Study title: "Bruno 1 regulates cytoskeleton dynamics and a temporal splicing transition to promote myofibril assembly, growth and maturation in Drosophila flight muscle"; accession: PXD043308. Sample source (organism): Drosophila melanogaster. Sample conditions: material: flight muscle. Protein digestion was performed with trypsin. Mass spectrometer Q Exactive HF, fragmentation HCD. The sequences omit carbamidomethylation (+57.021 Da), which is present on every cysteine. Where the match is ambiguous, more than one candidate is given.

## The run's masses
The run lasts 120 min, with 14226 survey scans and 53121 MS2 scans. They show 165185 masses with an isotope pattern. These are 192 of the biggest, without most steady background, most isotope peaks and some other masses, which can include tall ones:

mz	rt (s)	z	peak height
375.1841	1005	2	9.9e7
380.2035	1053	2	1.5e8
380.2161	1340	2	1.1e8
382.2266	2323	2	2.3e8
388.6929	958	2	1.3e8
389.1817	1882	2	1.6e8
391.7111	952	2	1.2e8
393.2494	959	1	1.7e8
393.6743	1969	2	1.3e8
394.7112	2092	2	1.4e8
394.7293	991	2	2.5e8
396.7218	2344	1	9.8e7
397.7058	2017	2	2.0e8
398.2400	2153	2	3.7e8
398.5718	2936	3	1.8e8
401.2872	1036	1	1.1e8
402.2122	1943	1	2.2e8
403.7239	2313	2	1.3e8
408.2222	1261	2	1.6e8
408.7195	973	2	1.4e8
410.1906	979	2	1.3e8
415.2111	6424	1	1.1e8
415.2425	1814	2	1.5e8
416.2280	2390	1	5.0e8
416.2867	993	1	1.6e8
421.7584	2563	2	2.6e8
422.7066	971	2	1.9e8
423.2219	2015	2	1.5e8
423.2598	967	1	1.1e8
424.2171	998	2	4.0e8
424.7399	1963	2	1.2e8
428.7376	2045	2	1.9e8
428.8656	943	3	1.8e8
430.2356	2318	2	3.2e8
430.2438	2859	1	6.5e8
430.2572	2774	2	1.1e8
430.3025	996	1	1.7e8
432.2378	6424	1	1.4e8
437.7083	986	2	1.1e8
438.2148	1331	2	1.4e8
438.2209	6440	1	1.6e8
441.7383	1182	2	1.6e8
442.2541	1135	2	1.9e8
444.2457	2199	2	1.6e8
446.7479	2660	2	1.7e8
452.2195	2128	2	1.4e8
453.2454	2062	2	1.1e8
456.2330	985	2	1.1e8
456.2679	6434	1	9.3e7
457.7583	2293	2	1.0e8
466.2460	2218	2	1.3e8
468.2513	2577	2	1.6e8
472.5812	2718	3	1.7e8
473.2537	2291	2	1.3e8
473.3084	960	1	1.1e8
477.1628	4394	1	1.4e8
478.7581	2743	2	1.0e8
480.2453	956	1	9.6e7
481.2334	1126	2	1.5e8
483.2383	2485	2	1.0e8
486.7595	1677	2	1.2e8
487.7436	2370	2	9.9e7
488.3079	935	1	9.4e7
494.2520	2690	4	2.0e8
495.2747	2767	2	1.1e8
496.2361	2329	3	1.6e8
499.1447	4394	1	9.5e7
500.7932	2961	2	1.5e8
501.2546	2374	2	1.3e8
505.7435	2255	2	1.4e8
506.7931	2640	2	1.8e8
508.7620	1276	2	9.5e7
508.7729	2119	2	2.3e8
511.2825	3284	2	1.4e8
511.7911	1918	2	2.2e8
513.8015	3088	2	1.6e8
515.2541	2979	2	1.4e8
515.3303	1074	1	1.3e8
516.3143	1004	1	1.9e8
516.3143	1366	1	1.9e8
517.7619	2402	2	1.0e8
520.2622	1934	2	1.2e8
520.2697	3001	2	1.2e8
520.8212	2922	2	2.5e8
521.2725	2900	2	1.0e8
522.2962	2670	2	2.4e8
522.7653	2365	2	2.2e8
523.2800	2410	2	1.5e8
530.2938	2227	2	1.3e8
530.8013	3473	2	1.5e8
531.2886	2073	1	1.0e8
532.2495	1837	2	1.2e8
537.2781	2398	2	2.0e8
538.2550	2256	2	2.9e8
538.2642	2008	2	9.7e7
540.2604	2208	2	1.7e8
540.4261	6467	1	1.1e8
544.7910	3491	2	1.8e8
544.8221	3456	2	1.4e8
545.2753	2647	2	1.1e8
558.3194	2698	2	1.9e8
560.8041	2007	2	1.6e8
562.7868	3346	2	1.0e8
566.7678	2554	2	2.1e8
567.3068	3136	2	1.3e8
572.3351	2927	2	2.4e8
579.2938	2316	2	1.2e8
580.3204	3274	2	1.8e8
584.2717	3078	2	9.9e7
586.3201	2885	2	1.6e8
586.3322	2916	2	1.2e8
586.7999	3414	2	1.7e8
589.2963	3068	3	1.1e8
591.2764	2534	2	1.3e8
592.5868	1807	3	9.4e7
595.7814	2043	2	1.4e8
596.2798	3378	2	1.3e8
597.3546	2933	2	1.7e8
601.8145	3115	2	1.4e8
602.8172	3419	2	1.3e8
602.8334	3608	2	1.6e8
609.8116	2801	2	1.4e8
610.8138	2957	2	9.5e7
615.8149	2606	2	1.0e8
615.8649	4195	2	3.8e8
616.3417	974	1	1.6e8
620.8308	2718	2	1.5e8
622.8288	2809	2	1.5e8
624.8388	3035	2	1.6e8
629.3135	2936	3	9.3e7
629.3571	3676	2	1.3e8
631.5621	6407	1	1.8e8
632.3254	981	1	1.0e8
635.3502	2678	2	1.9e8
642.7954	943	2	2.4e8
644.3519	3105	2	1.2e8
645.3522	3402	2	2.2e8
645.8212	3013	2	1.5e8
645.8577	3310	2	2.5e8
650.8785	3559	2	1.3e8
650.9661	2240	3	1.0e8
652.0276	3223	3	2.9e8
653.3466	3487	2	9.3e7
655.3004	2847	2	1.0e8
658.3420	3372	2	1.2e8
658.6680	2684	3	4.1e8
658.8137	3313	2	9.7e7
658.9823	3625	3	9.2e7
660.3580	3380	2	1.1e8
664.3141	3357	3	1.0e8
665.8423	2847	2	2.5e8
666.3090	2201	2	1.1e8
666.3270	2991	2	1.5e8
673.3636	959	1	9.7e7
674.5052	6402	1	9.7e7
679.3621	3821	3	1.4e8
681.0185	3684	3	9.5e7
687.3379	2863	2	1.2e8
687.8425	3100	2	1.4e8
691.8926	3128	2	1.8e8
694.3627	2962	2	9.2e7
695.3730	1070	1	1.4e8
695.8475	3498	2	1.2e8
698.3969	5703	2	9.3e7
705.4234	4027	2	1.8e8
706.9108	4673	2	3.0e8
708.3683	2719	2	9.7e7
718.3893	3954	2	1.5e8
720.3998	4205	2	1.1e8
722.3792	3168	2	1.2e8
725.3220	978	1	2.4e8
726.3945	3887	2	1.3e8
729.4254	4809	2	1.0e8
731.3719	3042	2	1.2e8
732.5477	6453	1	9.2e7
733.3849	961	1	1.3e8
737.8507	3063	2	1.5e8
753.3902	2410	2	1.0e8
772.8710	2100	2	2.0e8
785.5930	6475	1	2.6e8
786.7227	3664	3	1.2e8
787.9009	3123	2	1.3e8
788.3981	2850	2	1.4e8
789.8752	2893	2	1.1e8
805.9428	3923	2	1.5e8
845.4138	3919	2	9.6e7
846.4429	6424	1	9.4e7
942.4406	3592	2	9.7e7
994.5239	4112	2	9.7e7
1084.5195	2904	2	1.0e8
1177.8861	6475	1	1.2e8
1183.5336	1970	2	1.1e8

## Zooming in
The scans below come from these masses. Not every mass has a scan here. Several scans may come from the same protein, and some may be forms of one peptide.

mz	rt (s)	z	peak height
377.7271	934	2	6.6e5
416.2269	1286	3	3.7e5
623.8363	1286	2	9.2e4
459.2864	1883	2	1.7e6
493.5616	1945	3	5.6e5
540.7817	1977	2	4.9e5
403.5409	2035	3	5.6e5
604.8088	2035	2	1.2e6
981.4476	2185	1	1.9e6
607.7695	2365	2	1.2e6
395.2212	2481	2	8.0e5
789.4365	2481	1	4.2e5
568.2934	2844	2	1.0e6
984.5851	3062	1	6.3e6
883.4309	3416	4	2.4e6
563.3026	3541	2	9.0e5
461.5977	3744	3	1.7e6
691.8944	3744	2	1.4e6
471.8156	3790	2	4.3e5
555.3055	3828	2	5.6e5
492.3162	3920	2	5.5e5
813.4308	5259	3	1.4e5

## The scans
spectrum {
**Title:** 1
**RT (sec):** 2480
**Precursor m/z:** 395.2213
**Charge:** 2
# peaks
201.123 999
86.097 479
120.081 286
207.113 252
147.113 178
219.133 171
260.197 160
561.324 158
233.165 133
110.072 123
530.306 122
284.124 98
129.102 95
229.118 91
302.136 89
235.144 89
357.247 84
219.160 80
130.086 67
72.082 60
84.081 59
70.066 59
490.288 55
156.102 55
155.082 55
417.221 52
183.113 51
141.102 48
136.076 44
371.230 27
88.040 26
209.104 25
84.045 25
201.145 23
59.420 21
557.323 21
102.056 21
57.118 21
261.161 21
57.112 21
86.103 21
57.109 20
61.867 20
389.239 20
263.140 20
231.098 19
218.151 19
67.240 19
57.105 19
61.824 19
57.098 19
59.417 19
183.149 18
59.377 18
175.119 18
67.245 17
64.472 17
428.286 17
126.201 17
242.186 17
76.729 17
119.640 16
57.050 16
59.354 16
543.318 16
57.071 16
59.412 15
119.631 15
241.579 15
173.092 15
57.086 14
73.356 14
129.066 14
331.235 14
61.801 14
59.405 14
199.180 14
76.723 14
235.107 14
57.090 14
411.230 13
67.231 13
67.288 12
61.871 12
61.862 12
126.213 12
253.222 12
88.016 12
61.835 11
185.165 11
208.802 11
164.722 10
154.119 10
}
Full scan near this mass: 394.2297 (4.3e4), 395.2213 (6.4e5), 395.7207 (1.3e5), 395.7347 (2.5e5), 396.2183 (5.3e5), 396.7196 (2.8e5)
Candidate: DIATELK
Posterior probability: 0.95
Protein: Probable arginine--tRNA ligase, cytoplasmic (ArgRS, Q9VXN4)
Interpreted peaks: {"immonium E-18": 84.05, "immonium K-17": 84.08, "immonium L/I": 86.10, "a1": 88.04, "immonium E": 102.06, "y1-18": 129.10, "y1-17": 130.09, "y1": 147.11, "int(AT-18)": 155.08, "int(AT)": 173.09, "a2": 201.12, "b2": 229.12, "int(TE)": 231.10, "y2-18": 242.19, "y2": 260.20, "int(ATE-18)": 284.12, "int(ATE)": 302.14, "y3-18": 371.23, "y3": 389.24, "y4": 490.29, "y5-18": 543.32, "y5": 561.32}

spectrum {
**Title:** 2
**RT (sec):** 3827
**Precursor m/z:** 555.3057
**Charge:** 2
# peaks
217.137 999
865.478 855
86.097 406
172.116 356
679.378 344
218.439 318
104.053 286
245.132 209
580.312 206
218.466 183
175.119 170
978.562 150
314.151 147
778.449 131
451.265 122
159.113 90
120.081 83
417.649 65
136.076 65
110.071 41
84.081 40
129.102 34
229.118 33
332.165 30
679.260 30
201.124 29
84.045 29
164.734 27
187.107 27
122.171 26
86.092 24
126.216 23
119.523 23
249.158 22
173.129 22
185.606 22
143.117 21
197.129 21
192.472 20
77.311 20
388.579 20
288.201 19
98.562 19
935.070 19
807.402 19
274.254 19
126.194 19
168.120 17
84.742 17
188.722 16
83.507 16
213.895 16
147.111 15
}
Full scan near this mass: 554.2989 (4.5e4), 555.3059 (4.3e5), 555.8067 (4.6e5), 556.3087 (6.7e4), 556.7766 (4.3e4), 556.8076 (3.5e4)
Candidate: MLSVVEYLR
Posterior probability: 0.99
Protein: Probable arginine--tRNA ligase, cytoplasmic (ArgRS, Q9VXN4)
Interpreted peaks: {"immonium E-18": 84.05, "immonium L/I": 86.10, "immonium M": 104.05, "immonium Y": 136.08, "int(SV-28)": 159.11, "int(LS-28)": 173.13, "y1": 175.12, "int(SV)": 187.11, "int(LS)": 201.12, "a2": 217.14, "int(VE)": 229.12, "b2": 245.13, "y2": 288.20, "b3-18": 314.15, "b3": 332.17, "y3": 451.27, "y4": 580.31, "y5": 679.38, "y6": 778.45, "y7": 865.48, "y8": 978.56}

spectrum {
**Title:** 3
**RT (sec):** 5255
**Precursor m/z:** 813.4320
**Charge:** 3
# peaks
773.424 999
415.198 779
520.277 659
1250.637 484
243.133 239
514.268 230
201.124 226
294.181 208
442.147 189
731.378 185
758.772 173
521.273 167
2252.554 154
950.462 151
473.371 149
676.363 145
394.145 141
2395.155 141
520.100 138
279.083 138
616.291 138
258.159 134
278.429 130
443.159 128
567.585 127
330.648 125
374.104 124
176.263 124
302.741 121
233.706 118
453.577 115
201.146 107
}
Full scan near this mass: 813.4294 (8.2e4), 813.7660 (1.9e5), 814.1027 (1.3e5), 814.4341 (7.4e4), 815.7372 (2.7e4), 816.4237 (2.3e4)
Candidate: DLWVLEIFATPGSHVPGVPEFK
Posterior probability: 0.90
Protein: Carboxypeptidase D (svr, P42787)
Interpreted peaks: {"a2": 201.12, "int(LE)": 243.13, "y2": 294.18, "b3": 415.20, "b4": 514.27, "y4": 520.28, "y6": 676.36, "y7": 773.42, "y12": 1250.64}

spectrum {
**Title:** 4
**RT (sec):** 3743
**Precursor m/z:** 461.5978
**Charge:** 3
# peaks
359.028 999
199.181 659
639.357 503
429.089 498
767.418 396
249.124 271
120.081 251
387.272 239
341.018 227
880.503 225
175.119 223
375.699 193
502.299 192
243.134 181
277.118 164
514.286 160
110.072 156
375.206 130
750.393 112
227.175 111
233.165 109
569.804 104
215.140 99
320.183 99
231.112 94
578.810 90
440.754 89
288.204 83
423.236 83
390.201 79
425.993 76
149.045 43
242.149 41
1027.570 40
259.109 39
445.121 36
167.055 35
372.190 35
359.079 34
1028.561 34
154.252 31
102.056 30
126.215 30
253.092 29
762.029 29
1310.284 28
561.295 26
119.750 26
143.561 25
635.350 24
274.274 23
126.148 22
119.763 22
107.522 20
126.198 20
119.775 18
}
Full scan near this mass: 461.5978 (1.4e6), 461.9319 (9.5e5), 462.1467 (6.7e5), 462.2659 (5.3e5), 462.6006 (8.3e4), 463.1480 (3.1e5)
Candidate: LLEFLQHDVIR
Posterior probability: 0.99
Protein: Probable arginine--tRNA ligase, cytoplasmic (ArgRS, Q9VXN4)
Interpreted peaks: {"immonium E": 102.06, "immonium H": 110.07, "immonium F": 120.08, "y1": 175.12, "a2": 199.18, "int(LE-28)": 215.14, "b2": 227.18, "int(LQ)": 242.15, "int(LE)": 243.13, "int(EF-28)": 249.12, "int(HD)": 253.09, "int(EF-18)": 259.11, "int(EF)": 277.12, "y2": 288.20, "y5^2+": 320.18, "int(LEF-18)": 372.19, "y6-18^2+": 375.21, "y6-17^2+": 375.70, "y3": 387.27, "int(LEF)": 390.20, "y7^2+": 440.75, "y4": 502.30, "y8^2+": 514.29, "y9-18^2+": 569.80, "y9^2+": 578.81, "y10^2+": 635.35, "y5": 639.36, "y6-17": 750.39, "y6": 767.42, "y7": 880.50, "y8": 1027.57}

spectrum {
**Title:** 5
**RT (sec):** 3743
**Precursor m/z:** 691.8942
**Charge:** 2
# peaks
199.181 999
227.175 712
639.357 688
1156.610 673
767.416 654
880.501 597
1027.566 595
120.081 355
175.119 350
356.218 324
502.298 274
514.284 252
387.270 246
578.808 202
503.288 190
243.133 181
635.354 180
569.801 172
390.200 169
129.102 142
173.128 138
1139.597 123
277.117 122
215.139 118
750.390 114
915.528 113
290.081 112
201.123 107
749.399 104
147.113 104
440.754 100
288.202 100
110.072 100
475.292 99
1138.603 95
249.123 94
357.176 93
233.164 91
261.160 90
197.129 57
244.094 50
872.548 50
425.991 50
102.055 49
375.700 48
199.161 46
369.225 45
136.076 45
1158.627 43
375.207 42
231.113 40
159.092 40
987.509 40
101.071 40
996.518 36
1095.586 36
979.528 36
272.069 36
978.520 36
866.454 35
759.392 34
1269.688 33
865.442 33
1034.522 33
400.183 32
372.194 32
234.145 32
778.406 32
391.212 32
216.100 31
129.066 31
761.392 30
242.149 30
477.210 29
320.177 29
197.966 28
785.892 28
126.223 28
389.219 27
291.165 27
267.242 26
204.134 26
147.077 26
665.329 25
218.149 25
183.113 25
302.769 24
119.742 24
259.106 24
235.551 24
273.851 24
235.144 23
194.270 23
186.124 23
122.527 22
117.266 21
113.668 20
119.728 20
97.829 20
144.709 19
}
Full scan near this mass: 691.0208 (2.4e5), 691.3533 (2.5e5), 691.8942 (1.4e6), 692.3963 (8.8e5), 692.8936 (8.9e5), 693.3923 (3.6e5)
Same neutral mass as scan 4, in a different charge state and at about the same time. Shared peaks include scan 4's y5, y6, y7, y7^2+, y8, y8^2+, y9^2+ and y10^2+.
Candidate: LLEFLQHDVIR
Posterior probability: 0.99
Protein: Probable arginine--tRNA ligase, cytoplasmic (ArgRS, Q9VXN4)
Interpreted peaks: {"immonium Q": 101.07, "immonium E": 102.06, "immonium H": 110.07, "immonium F": 120.08, "y1": 175.12, "a2": 199.18, "int(LE-28)": 215.14, "b2": 227.18, "int(FL-28)": 233.16, "int(LQ)": 242.15, "int(LE)": 243.13, "int(EF-28)": 249.12, "int(EF-18)": 259.11, "int(FL)": 261.16, "int(EF)": 277.12, "y2": 288.20, "b3": 356.22, "int(LEF-18)": 372.19, "y6-18^2+": 375.21, "y6-17^2+": 375.70, "y3": 387.27, "int(FLQ)": 389.22, "int(LEF)": 390.20, "y7^2+": 440.75, "a4": 475.29, "y4": 502.30, "b4": 503.29, "y8^2+": 514.28, "y9-18^2+": 569.80, "y9^2+": 578.81, "y10^2+": 635.35, "y5": 639.36, "y6-18": 749.40, "y6-17": 750.39, "y6": 767.42, "y7": 880.50, "b8": 996.52, "y8": 1027.57, "b9": 1095.59, "y9-18": 1138.60, "y9-18 M+1": 1139.60, "y9": 1156.61, "y10": 1269.69}

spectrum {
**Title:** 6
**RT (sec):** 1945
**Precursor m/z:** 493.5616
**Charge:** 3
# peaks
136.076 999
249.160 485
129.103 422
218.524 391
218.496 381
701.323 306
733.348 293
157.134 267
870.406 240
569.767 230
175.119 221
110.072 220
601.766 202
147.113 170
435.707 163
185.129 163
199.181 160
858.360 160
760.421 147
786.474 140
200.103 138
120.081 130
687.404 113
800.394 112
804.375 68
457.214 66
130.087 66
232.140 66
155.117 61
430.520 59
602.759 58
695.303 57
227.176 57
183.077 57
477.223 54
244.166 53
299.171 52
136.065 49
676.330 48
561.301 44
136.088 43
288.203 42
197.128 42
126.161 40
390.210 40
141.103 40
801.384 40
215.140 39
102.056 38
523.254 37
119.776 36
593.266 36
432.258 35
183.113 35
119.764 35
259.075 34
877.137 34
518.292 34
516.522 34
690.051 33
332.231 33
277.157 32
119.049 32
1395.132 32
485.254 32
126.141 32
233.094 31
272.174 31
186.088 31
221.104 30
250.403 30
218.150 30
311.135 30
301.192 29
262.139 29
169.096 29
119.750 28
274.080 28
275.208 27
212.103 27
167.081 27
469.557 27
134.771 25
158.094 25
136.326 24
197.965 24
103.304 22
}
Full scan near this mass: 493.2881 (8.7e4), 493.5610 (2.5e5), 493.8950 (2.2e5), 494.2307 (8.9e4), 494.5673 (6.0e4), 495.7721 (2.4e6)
Candidate: YIANM[Oxidation]HGDETVGR
Posterior probability: 0.99
Protein: Carboxypeptidase D (svr, P42787)
Interpreted peaks: {"immonium E": 102.06, "immonium H": 110.07, "immonium Y": 136.08, "y1-17": 158.09, "y1": 175.12, "y2": 232.14, "a2": 249.16, "b2": 277.16, "int(IAN)": 299.17, "y4": 432.26, "y8^2+": 435.71, "y5": 561.30, "y11-64^2+": 569.77, "y11^2+": 601.77, "y6": 676.33, "y7": 733.35, "y8": 870.41}

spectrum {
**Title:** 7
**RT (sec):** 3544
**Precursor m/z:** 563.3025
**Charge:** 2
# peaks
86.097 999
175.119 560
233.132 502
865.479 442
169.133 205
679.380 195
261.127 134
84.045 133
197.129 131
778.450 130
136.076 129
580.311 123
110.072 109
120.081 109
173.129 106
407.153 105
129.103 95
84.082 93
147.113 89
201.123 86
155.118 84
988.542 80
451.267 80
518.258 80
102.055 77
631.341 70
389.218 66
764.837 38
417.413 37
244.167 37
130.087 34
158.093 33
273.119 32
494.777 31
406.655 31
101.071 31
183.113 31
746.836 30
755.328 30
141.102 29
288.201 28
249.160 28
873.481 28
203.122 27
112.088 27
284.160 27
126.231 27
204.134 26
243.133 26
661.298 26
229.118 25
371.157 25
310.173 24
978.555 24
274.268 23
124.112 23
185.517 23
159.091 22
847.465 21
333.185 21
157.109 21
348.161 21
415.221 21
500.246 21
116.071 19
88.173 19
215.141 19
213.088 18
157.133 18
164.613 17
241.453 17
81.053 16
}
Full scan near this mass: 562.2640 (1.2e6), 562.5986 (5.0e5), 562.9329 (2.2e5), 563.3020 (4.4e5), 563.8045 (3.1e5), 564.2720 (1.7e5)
Compared with scan 2, the neutral mass is about 15.99 Da heavier. Shared peaks include that scan's y1, y2, y3, y4, y5, y6, y7 and y8. Moved by the same mass: that scan's b2 to 261.13, b3 to 348.16.
Candidate: M[Oxidation]LSVVEYLR
Posterior probability: 0.99
Protein: Probable arginine--tRNA ligase, cytoplasmic (ArgRS, Q9VXN4)
Interpreted peaks: {"immonium E-18": 84.05, "immonium L/I": 86.10, "immonium E": 102.06, "immonium R-17": 112.09, "immonium Y": 136.08, "y1-18": 157.11, "y1-17": 158.09, "int(LS-28)": 173.13, "y1": 175.12, "int(LS-18)": 183.11, "b2-64": 197.13, "int(LS)": 201.12, "int(VE)": 229.12, "a2": 233.13, "b2": 261.13, "b3-64": 284.16, "y2": 288.20, "b3": 348.16, "int(SVVE)": 415.22, "y3": 451.27, "y4": 580.31, "y5": 679.38, "y6": 778.45, "y7-18": 847.47, "y7": 865.48, "y8": 978.56}

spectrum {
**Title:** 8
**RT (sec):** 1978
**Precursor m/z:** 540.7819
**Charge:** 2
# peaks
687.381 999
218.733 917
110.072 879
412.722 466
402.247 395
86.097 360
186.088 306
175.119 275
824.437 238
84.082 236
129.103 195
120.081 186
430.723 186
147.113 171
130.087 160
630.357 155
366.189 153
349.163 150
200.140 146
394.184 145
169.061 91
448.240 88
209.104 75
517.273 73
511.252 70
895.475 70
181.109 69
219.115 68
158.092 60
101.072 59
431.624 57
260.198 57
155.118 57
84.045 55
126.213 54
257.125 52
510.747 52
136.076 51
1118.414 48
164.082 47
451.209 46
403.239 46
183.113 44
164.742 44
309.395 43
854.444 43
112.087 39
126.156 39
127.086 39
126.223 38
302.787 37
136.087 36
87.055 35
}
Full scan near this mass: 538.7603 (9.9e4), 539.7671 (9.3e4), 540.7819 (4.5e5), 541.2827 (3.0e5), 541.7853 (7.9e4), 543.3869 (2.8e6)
Candidate: ANAHGIDLNR
Posterior probability: 0.99
Protein: Carboxypeptidase D (svr, P42787)
Interpreted peaks: {"immonium L/I": 86.10, "immonium N": 87.06, "immonium H": 110.07, "immonium R-17": 112.09, "a2": 158.09, "b2-17": 169.06, "y1": 175.12, "int(AH-28)": 181.11, "b2": 186.09, "int(AH)": 209.10, "b3": 257.13, "a4": 366.19, "b4": 394.18, "y3": 402.25, "y7^2+": 412.72, "y8^2+": 448.24, "b5": 451.21, "y4": 517.27, "y5": 630.36, "y6": 687.38, "y7": 824.44, "y8": 895.48}

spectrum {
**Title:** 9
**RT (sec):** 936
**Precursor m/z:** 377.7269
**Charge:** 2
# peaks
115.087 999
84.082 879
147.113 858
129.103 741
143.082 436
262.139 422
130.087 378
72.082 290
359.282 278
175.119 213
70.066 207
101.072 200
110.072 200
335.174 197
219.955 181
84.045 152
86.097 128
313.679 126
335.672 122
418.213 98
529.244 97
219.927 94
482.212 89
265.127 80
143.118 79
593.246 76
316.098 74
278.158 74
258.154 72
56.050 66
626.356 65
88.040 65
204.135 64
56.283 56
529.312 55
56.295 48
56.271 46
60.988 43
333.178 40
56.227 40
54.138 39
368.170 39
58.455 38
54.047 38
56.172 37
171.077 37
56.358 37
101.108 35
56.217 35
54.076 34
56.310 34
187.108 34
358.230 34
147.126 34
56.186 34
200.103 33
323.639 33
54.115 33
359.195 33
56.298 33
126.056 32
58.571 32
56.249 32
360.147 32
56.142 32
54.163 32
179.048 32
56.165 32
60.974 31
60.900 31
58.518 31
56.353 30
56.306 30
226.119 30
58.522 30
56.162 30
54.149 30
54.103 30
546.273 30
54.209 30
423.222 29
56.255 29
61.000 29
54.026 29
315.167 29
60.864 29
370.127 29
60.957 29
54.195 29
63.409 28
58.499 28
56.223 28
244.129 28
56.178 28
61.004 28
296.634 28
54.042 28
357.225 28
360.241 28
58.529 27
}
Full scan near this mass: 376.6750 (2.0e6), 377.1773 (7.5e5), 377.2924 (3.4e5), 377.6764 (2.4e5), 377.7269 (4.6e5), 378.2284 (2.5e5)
Candidate: KPPVEGK
Posterior probability: 0.80
Protein: Solute carrier family 35 member B1 homolog (meigo, Q9VDD7), if the peptide is right
Interpreted peaks: {"immonium P": 70.07, "immonium V": 72.08, "immonium E-18": 84.05, "immonium K-17": 84.08, "a1": 101.11, "y1-18": 129.10, "y1-17": 130.09, "y1": 147.11, "y2-17": 187.11, "y2": 204.14, "y6^2+": 313.68, "y3-18": 315.17, "y3": 333.18, "int(PPVE)": 423.22, "y6": 626.36}

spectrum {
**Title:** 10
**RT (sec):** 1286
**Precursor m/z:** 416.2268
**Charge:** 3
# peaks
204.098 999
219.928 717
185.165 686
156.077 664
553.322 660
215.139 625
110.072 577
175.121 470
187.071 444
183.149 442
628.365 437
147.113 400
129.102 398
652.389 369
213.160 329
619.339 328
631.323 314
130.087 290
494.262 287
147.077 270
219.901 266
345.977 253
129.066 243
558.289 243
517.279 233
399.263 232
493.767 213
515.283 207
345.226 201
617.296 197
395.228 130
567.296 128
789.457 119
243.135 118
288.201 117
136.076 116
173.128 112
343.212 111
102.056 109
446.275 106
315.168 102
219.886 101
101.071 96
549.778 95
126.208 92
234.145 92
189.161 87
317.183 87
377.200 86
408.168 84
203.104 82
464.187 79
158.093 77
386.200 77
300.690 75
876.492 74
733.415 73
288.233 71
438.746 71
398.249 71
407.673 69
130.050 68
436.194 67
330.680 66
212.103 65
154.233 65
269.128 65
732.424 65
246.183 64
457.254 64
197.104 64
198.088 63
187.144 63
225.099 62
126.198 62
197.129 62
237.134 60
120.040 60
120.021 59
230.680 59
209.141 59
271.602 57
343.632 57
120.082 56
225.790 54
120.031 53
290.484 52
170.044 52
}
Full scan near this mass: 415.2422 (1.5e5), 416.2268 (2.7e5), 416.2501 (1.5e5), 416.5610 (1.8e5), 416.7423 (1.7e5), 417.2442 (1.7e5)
Candidate: LEQSHVHQLR
Posterior probability: 0.99
Protein: Carboxypeptidase D (svr, P42787)
Interpreted peaks: {"immonium Q": 101.07, "immonium E": 102.06, "immonium H": 110.07, "y1-17": 158.09, "y1": 175.12, "a2": 215.14, "b2": 243.14, "y2": 288.20, "y6^2+": 395.23, "y7^2+": 438.75, "y8-18^2+": 493.77, "y8-17^2+": 494.26, "y4": 553.32, "y9-18^2+": 558.29, "y9^2+": 567.30, "y5": 652.39, "y6": 789.46, "y7": 876.49}

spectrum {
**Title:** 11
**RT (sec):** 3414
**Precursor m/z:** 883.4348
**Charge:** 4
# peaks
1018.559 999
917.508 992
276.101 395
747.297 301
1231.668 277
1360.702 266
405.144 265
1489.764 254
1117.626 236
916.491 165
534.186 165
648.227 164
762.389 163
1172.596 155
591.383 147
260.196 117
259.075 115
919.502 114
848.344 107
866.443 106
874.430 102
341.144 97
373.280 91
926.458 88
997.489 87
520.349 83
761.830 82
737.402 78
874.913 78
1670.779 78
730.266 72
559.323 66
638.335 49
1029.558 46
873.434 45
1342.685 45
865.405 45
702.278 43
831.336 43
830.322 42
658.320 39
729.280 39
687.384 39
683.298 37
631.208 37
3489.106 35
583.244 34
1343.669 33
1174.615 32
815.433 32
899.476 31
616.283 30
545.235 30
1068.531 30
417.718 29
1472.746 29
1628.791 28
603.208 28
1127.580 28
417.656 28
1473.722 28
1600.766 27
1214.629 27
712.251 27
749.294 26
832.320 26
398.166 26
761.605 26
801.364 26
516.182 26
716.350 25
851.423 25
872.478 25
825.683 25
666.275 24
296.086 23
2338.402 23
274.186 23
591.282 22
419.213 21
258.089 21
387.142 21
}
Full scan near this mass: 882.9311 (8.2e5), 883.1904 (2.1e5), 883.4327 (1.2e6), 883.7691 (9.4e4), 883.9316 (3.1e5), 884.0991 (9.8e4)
Candidate: no reliable match

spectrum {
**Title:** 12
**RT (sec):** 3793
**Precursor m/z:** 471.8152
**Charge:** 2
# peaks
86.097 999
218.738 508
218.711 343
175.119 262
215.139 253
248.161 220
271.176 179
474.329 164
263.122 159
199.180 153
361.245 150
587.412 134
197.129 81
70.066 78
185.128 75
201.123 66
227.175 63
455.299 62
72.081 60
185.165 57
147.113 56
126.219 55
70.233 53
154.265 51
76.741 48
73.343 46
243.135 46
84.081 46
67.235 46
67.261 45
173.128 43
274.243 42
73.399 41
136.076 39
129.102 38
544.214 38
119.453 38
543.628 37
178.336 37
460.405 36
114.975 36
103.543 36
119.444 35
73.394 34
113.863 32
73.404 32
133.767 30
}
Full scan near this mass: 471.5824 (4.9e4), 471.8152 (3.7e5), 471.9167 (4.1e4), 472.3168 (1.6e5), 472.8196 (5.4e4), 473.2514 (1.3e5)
Candidate: ELLLILTK
Posterior probability: 0.99
Protein: Carboxypeptidase D (svr, P42787)
Interpreted peaks: {"immonium K-17": 84.08, "immonium L/I": 86.10, "y1-18": 129.10, "y1": 147.11, "a2": 215.14, "b2": 243.14, "y2": 248.16, "y3": 361.25, "y4": 474.33, "y5": 587.41}

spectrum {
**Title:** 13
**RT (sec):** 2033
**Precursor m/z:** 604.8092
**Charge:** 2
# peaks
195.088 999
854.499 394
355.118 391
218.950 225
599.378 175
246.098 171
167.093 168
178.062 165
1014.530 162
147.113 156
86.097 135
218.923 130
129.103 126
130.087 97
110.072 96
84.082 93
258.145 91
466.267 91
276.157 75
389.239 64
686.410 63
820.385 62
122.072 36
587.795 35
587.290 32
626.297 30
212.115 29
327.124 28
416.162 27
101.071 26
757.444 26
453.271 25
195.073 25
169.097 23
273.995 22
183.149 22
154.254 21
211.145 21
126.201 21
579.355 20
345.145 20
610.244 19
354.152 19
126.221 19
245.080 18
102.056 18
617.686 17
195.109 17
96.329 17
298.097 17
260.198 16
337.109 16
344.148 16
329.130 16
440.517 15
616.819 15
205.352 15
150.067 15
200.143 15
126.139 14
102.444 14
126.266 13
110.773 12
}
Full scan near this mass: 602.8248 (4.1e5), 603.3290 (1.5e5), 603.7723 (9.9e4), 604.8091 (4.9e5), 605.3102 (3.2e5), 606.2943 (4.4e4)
Candidate: GHCPASPIIEK
Posterior probability: 0.99
Protein: Probable arginine--tRNA ligase, cytoplasmic (ArgRS, Q9VXN4)
Interpreted peaks: {"immonium K-17": 84.08, "immonium L/I": 86.10, "immonium E": 102.06, "immonium H": 110.07, "y1-18": 129.10, "y1-17": 130.09, "y1": 147.11, "a2": 167.09, "int(PA)": 169.10, "int(PI-28)": 183.15, "b2": 195.09, "int(PI)": 211.15, "y2-18": 258.15, "y2": 276.16, "int(HC)": 298.10, "a3": 327.12, "int(CPA)": 329.13, "b3-18": 337.11, "b7-18^2+": 345.15, "b7^2+": 354.15, "b3": 355.12, "y3": 389.24, "int(CPAS)": 416.16, "int(PIIE)": 453.27, "int(PASPI)": 466.27, "int(PASPII)": 579.36, "y5": 599.38, "b6": 610.24, "y6": 686.41, "y7": 757.44, "b8": 820.39, "y8": 854.50, "y9": 1014.53}

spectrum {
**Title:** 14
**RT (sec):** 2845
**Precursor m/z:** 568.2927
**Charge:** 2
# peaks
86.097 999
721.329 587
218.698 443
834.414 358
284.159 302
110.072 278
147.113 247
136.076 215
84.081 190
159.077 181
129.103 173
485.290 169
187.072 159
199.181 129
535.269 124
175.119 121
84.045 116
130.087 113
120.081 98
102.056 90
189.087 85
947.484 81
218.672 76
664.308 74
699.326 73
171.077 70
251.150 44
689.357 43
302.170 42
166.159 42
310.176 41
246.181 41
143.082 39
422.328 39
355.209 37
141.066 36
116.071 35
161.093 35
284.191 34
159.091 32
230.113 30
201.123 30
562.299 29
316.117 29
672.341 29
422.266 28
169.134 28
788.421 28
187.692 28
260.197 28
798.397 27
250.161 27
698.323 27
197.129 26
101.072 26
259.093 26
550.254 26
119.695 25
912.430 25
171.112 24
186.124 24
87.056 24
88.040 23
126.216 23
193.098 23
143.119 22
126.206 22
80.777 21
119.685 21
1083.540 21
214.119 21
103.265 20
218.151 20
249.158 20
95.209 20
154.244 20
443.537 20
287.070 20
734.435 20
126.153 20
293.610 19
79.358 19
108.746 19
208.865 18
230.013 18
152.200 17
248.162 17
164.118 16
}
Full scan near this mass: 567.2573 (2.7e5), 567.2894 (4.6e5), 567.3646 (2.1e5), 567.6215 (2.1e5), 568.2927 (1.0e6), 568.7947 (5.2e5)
Candidate: STIIGESLCR
Posterior probability: 0.99
Protein: Probable arginine--tRNA ligase, cytoplasmic (ArgRS, Q9VXN4)
Interpreted peaks: {"immonium E-18": 84.05, "immonium L/I": 86.10, "immonium E": 102.06, "a2": 161.09, "b2-18": 171.08, "y1": 175.12, "b2": 189.09, "b3-18": 284.16, "b3": 302.17, "y4": 535.27, "y5": 664.31, "y6": 721.33, "y7": 834.41}

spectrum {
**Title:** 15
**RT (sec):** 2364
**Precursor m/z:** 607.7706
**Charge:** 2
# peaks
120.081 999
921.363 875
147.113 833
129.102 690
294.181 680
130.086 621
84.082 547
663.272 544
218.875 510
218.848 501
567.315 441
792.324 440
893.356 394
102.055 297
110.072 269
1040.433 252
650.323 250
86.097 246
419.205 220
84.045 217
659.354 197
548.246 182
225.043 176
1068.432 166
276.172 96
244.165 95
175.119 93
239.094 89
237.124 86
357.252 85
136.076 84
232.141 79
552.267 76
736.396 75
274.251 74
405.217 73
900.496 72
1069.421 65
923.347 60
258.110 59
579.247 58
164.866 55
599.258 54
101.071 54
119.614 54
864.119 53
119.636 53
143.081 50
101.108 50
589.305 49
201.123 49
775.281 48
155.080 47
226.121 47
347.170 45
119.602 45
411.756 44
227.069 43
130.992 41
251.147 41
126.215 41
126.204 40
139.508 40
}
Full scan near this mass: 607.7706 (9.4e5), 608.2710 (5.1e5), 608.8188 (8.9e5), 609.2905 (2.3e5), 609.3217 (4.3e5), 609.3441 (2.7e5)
Candidate: RFDEDEEFK
Posterior probability: 0.99
Protein: Probable arginine--tRNA ligase, cytoplasmic (ArgRS, Q9VXN4)
Interpreted peaks: {"immonium E-18": 84.05, "immonium K-17": 84.08, "immonium K": 101.11, "immonium E": 102.06, "immonium F": 120.08, "y1-18": 129.10, "y1-17": 130.09, "y1": 147.11, "y2-18": 276.17, "y2": 294.18, "y3-18": 405.22, "b3": 419.21, "b4": 548.25, "y4": 552.27, "precursor-17^2+": 599.26, "b5": 663.27, "b6-17": 775.28, "b6": 792.32, "y7-18": 893.36, "b7": 921.36, "y8-18": 1040.43, "b8": 1068.43}

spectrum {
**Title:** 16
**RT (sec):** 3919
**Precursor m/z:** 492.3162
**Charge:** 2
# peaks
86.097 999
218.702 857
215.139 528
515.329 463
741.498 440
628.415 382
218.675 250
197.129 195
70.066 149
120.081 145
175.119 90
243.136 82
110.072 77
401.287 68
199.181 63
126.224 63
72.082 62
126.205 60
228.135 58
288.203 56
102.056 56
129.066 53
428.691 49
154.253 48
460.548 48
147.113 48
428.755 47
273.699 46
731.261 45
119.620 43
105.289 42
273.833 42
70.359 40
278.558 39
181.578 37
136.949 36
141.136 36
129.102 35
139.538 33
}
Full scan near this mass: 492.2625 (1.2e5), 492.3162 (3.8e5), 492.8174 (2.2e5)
Candidate: EILLNLIR
Posterior probability: 0.99
Protein: Carboxypeptidase D (svr, P42787)
Interpreted peaks: {"immonium L/I": 86.10, "a1": 102.06, "y1": 175.12, "a2": 215.14, "int(LN)": 228.14, "b2": 243.14, "y2": 288.20, "y3": 401.29, "y4": 515.33, "y5": 628.42, "y6": 741.50}

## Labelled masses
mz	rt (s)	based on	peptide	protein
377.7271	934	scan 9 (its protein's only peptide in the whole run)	KPPVEGK (uncertain)	meigo, if the peptide is right (rests on one peptide)
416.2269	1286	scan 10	LEQSHVHQLR	svr
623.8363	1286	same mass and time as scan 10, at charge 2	LEQSHVHQLR	svr
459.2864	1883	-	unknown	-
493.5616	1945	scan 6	YIANM[Oxidation]HGDETVGR	svr
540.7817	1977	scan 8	ANAHGIDLNR	svr
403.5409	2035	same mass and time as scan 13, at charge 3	GHCPASPIIEK	ArgRS
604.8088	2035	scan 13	GHCPASPIIEK	ArgRS
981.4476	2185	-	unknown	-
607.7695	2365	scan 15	RFDEDEEFK	ArgRS
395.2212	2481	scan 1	DIATELK	ArgRS
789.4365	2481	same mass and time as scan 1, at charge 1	DIATELK	ArgRS
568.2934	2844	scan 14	STIIGESLCR	ArgRS
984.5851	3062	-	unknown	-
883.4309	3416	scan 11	unknown	-
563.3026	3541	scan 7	M[Oxidation]LSVVEYLR	ArgRS
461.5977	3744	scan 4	LLEFLQHDVIR	ArgRS
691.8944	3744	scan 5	LLEFLQHDVIR	ArgRS
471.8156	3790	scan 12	ELLLILTK	svr
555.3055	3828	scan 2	MLSVVEYLR	ArgRS
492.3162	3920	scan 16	EILLNLIR	svr
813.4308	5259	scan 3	DLWVLEIFATPGSHVPGVPEFK	svr

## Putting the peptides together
- Scans 1, 2, 4, 5, 7, 13, 14 and 15: 6 peptides of Probable arginine--tRNA ligase, cytoplasmic (ArgRS, Q9VXN4). These scans cover residues 141-158, 218-238, 283-291 and 346-354 of its 665 residues.
- Scans 3, 6, 8, 10, 12 and 16: 6 peptides of Carboxypeptidase D (svr, P42787). These scans cover residues 96-108, 181-190, 490-511, 525-532, 579-588 and 933-940 of its 1406 residues.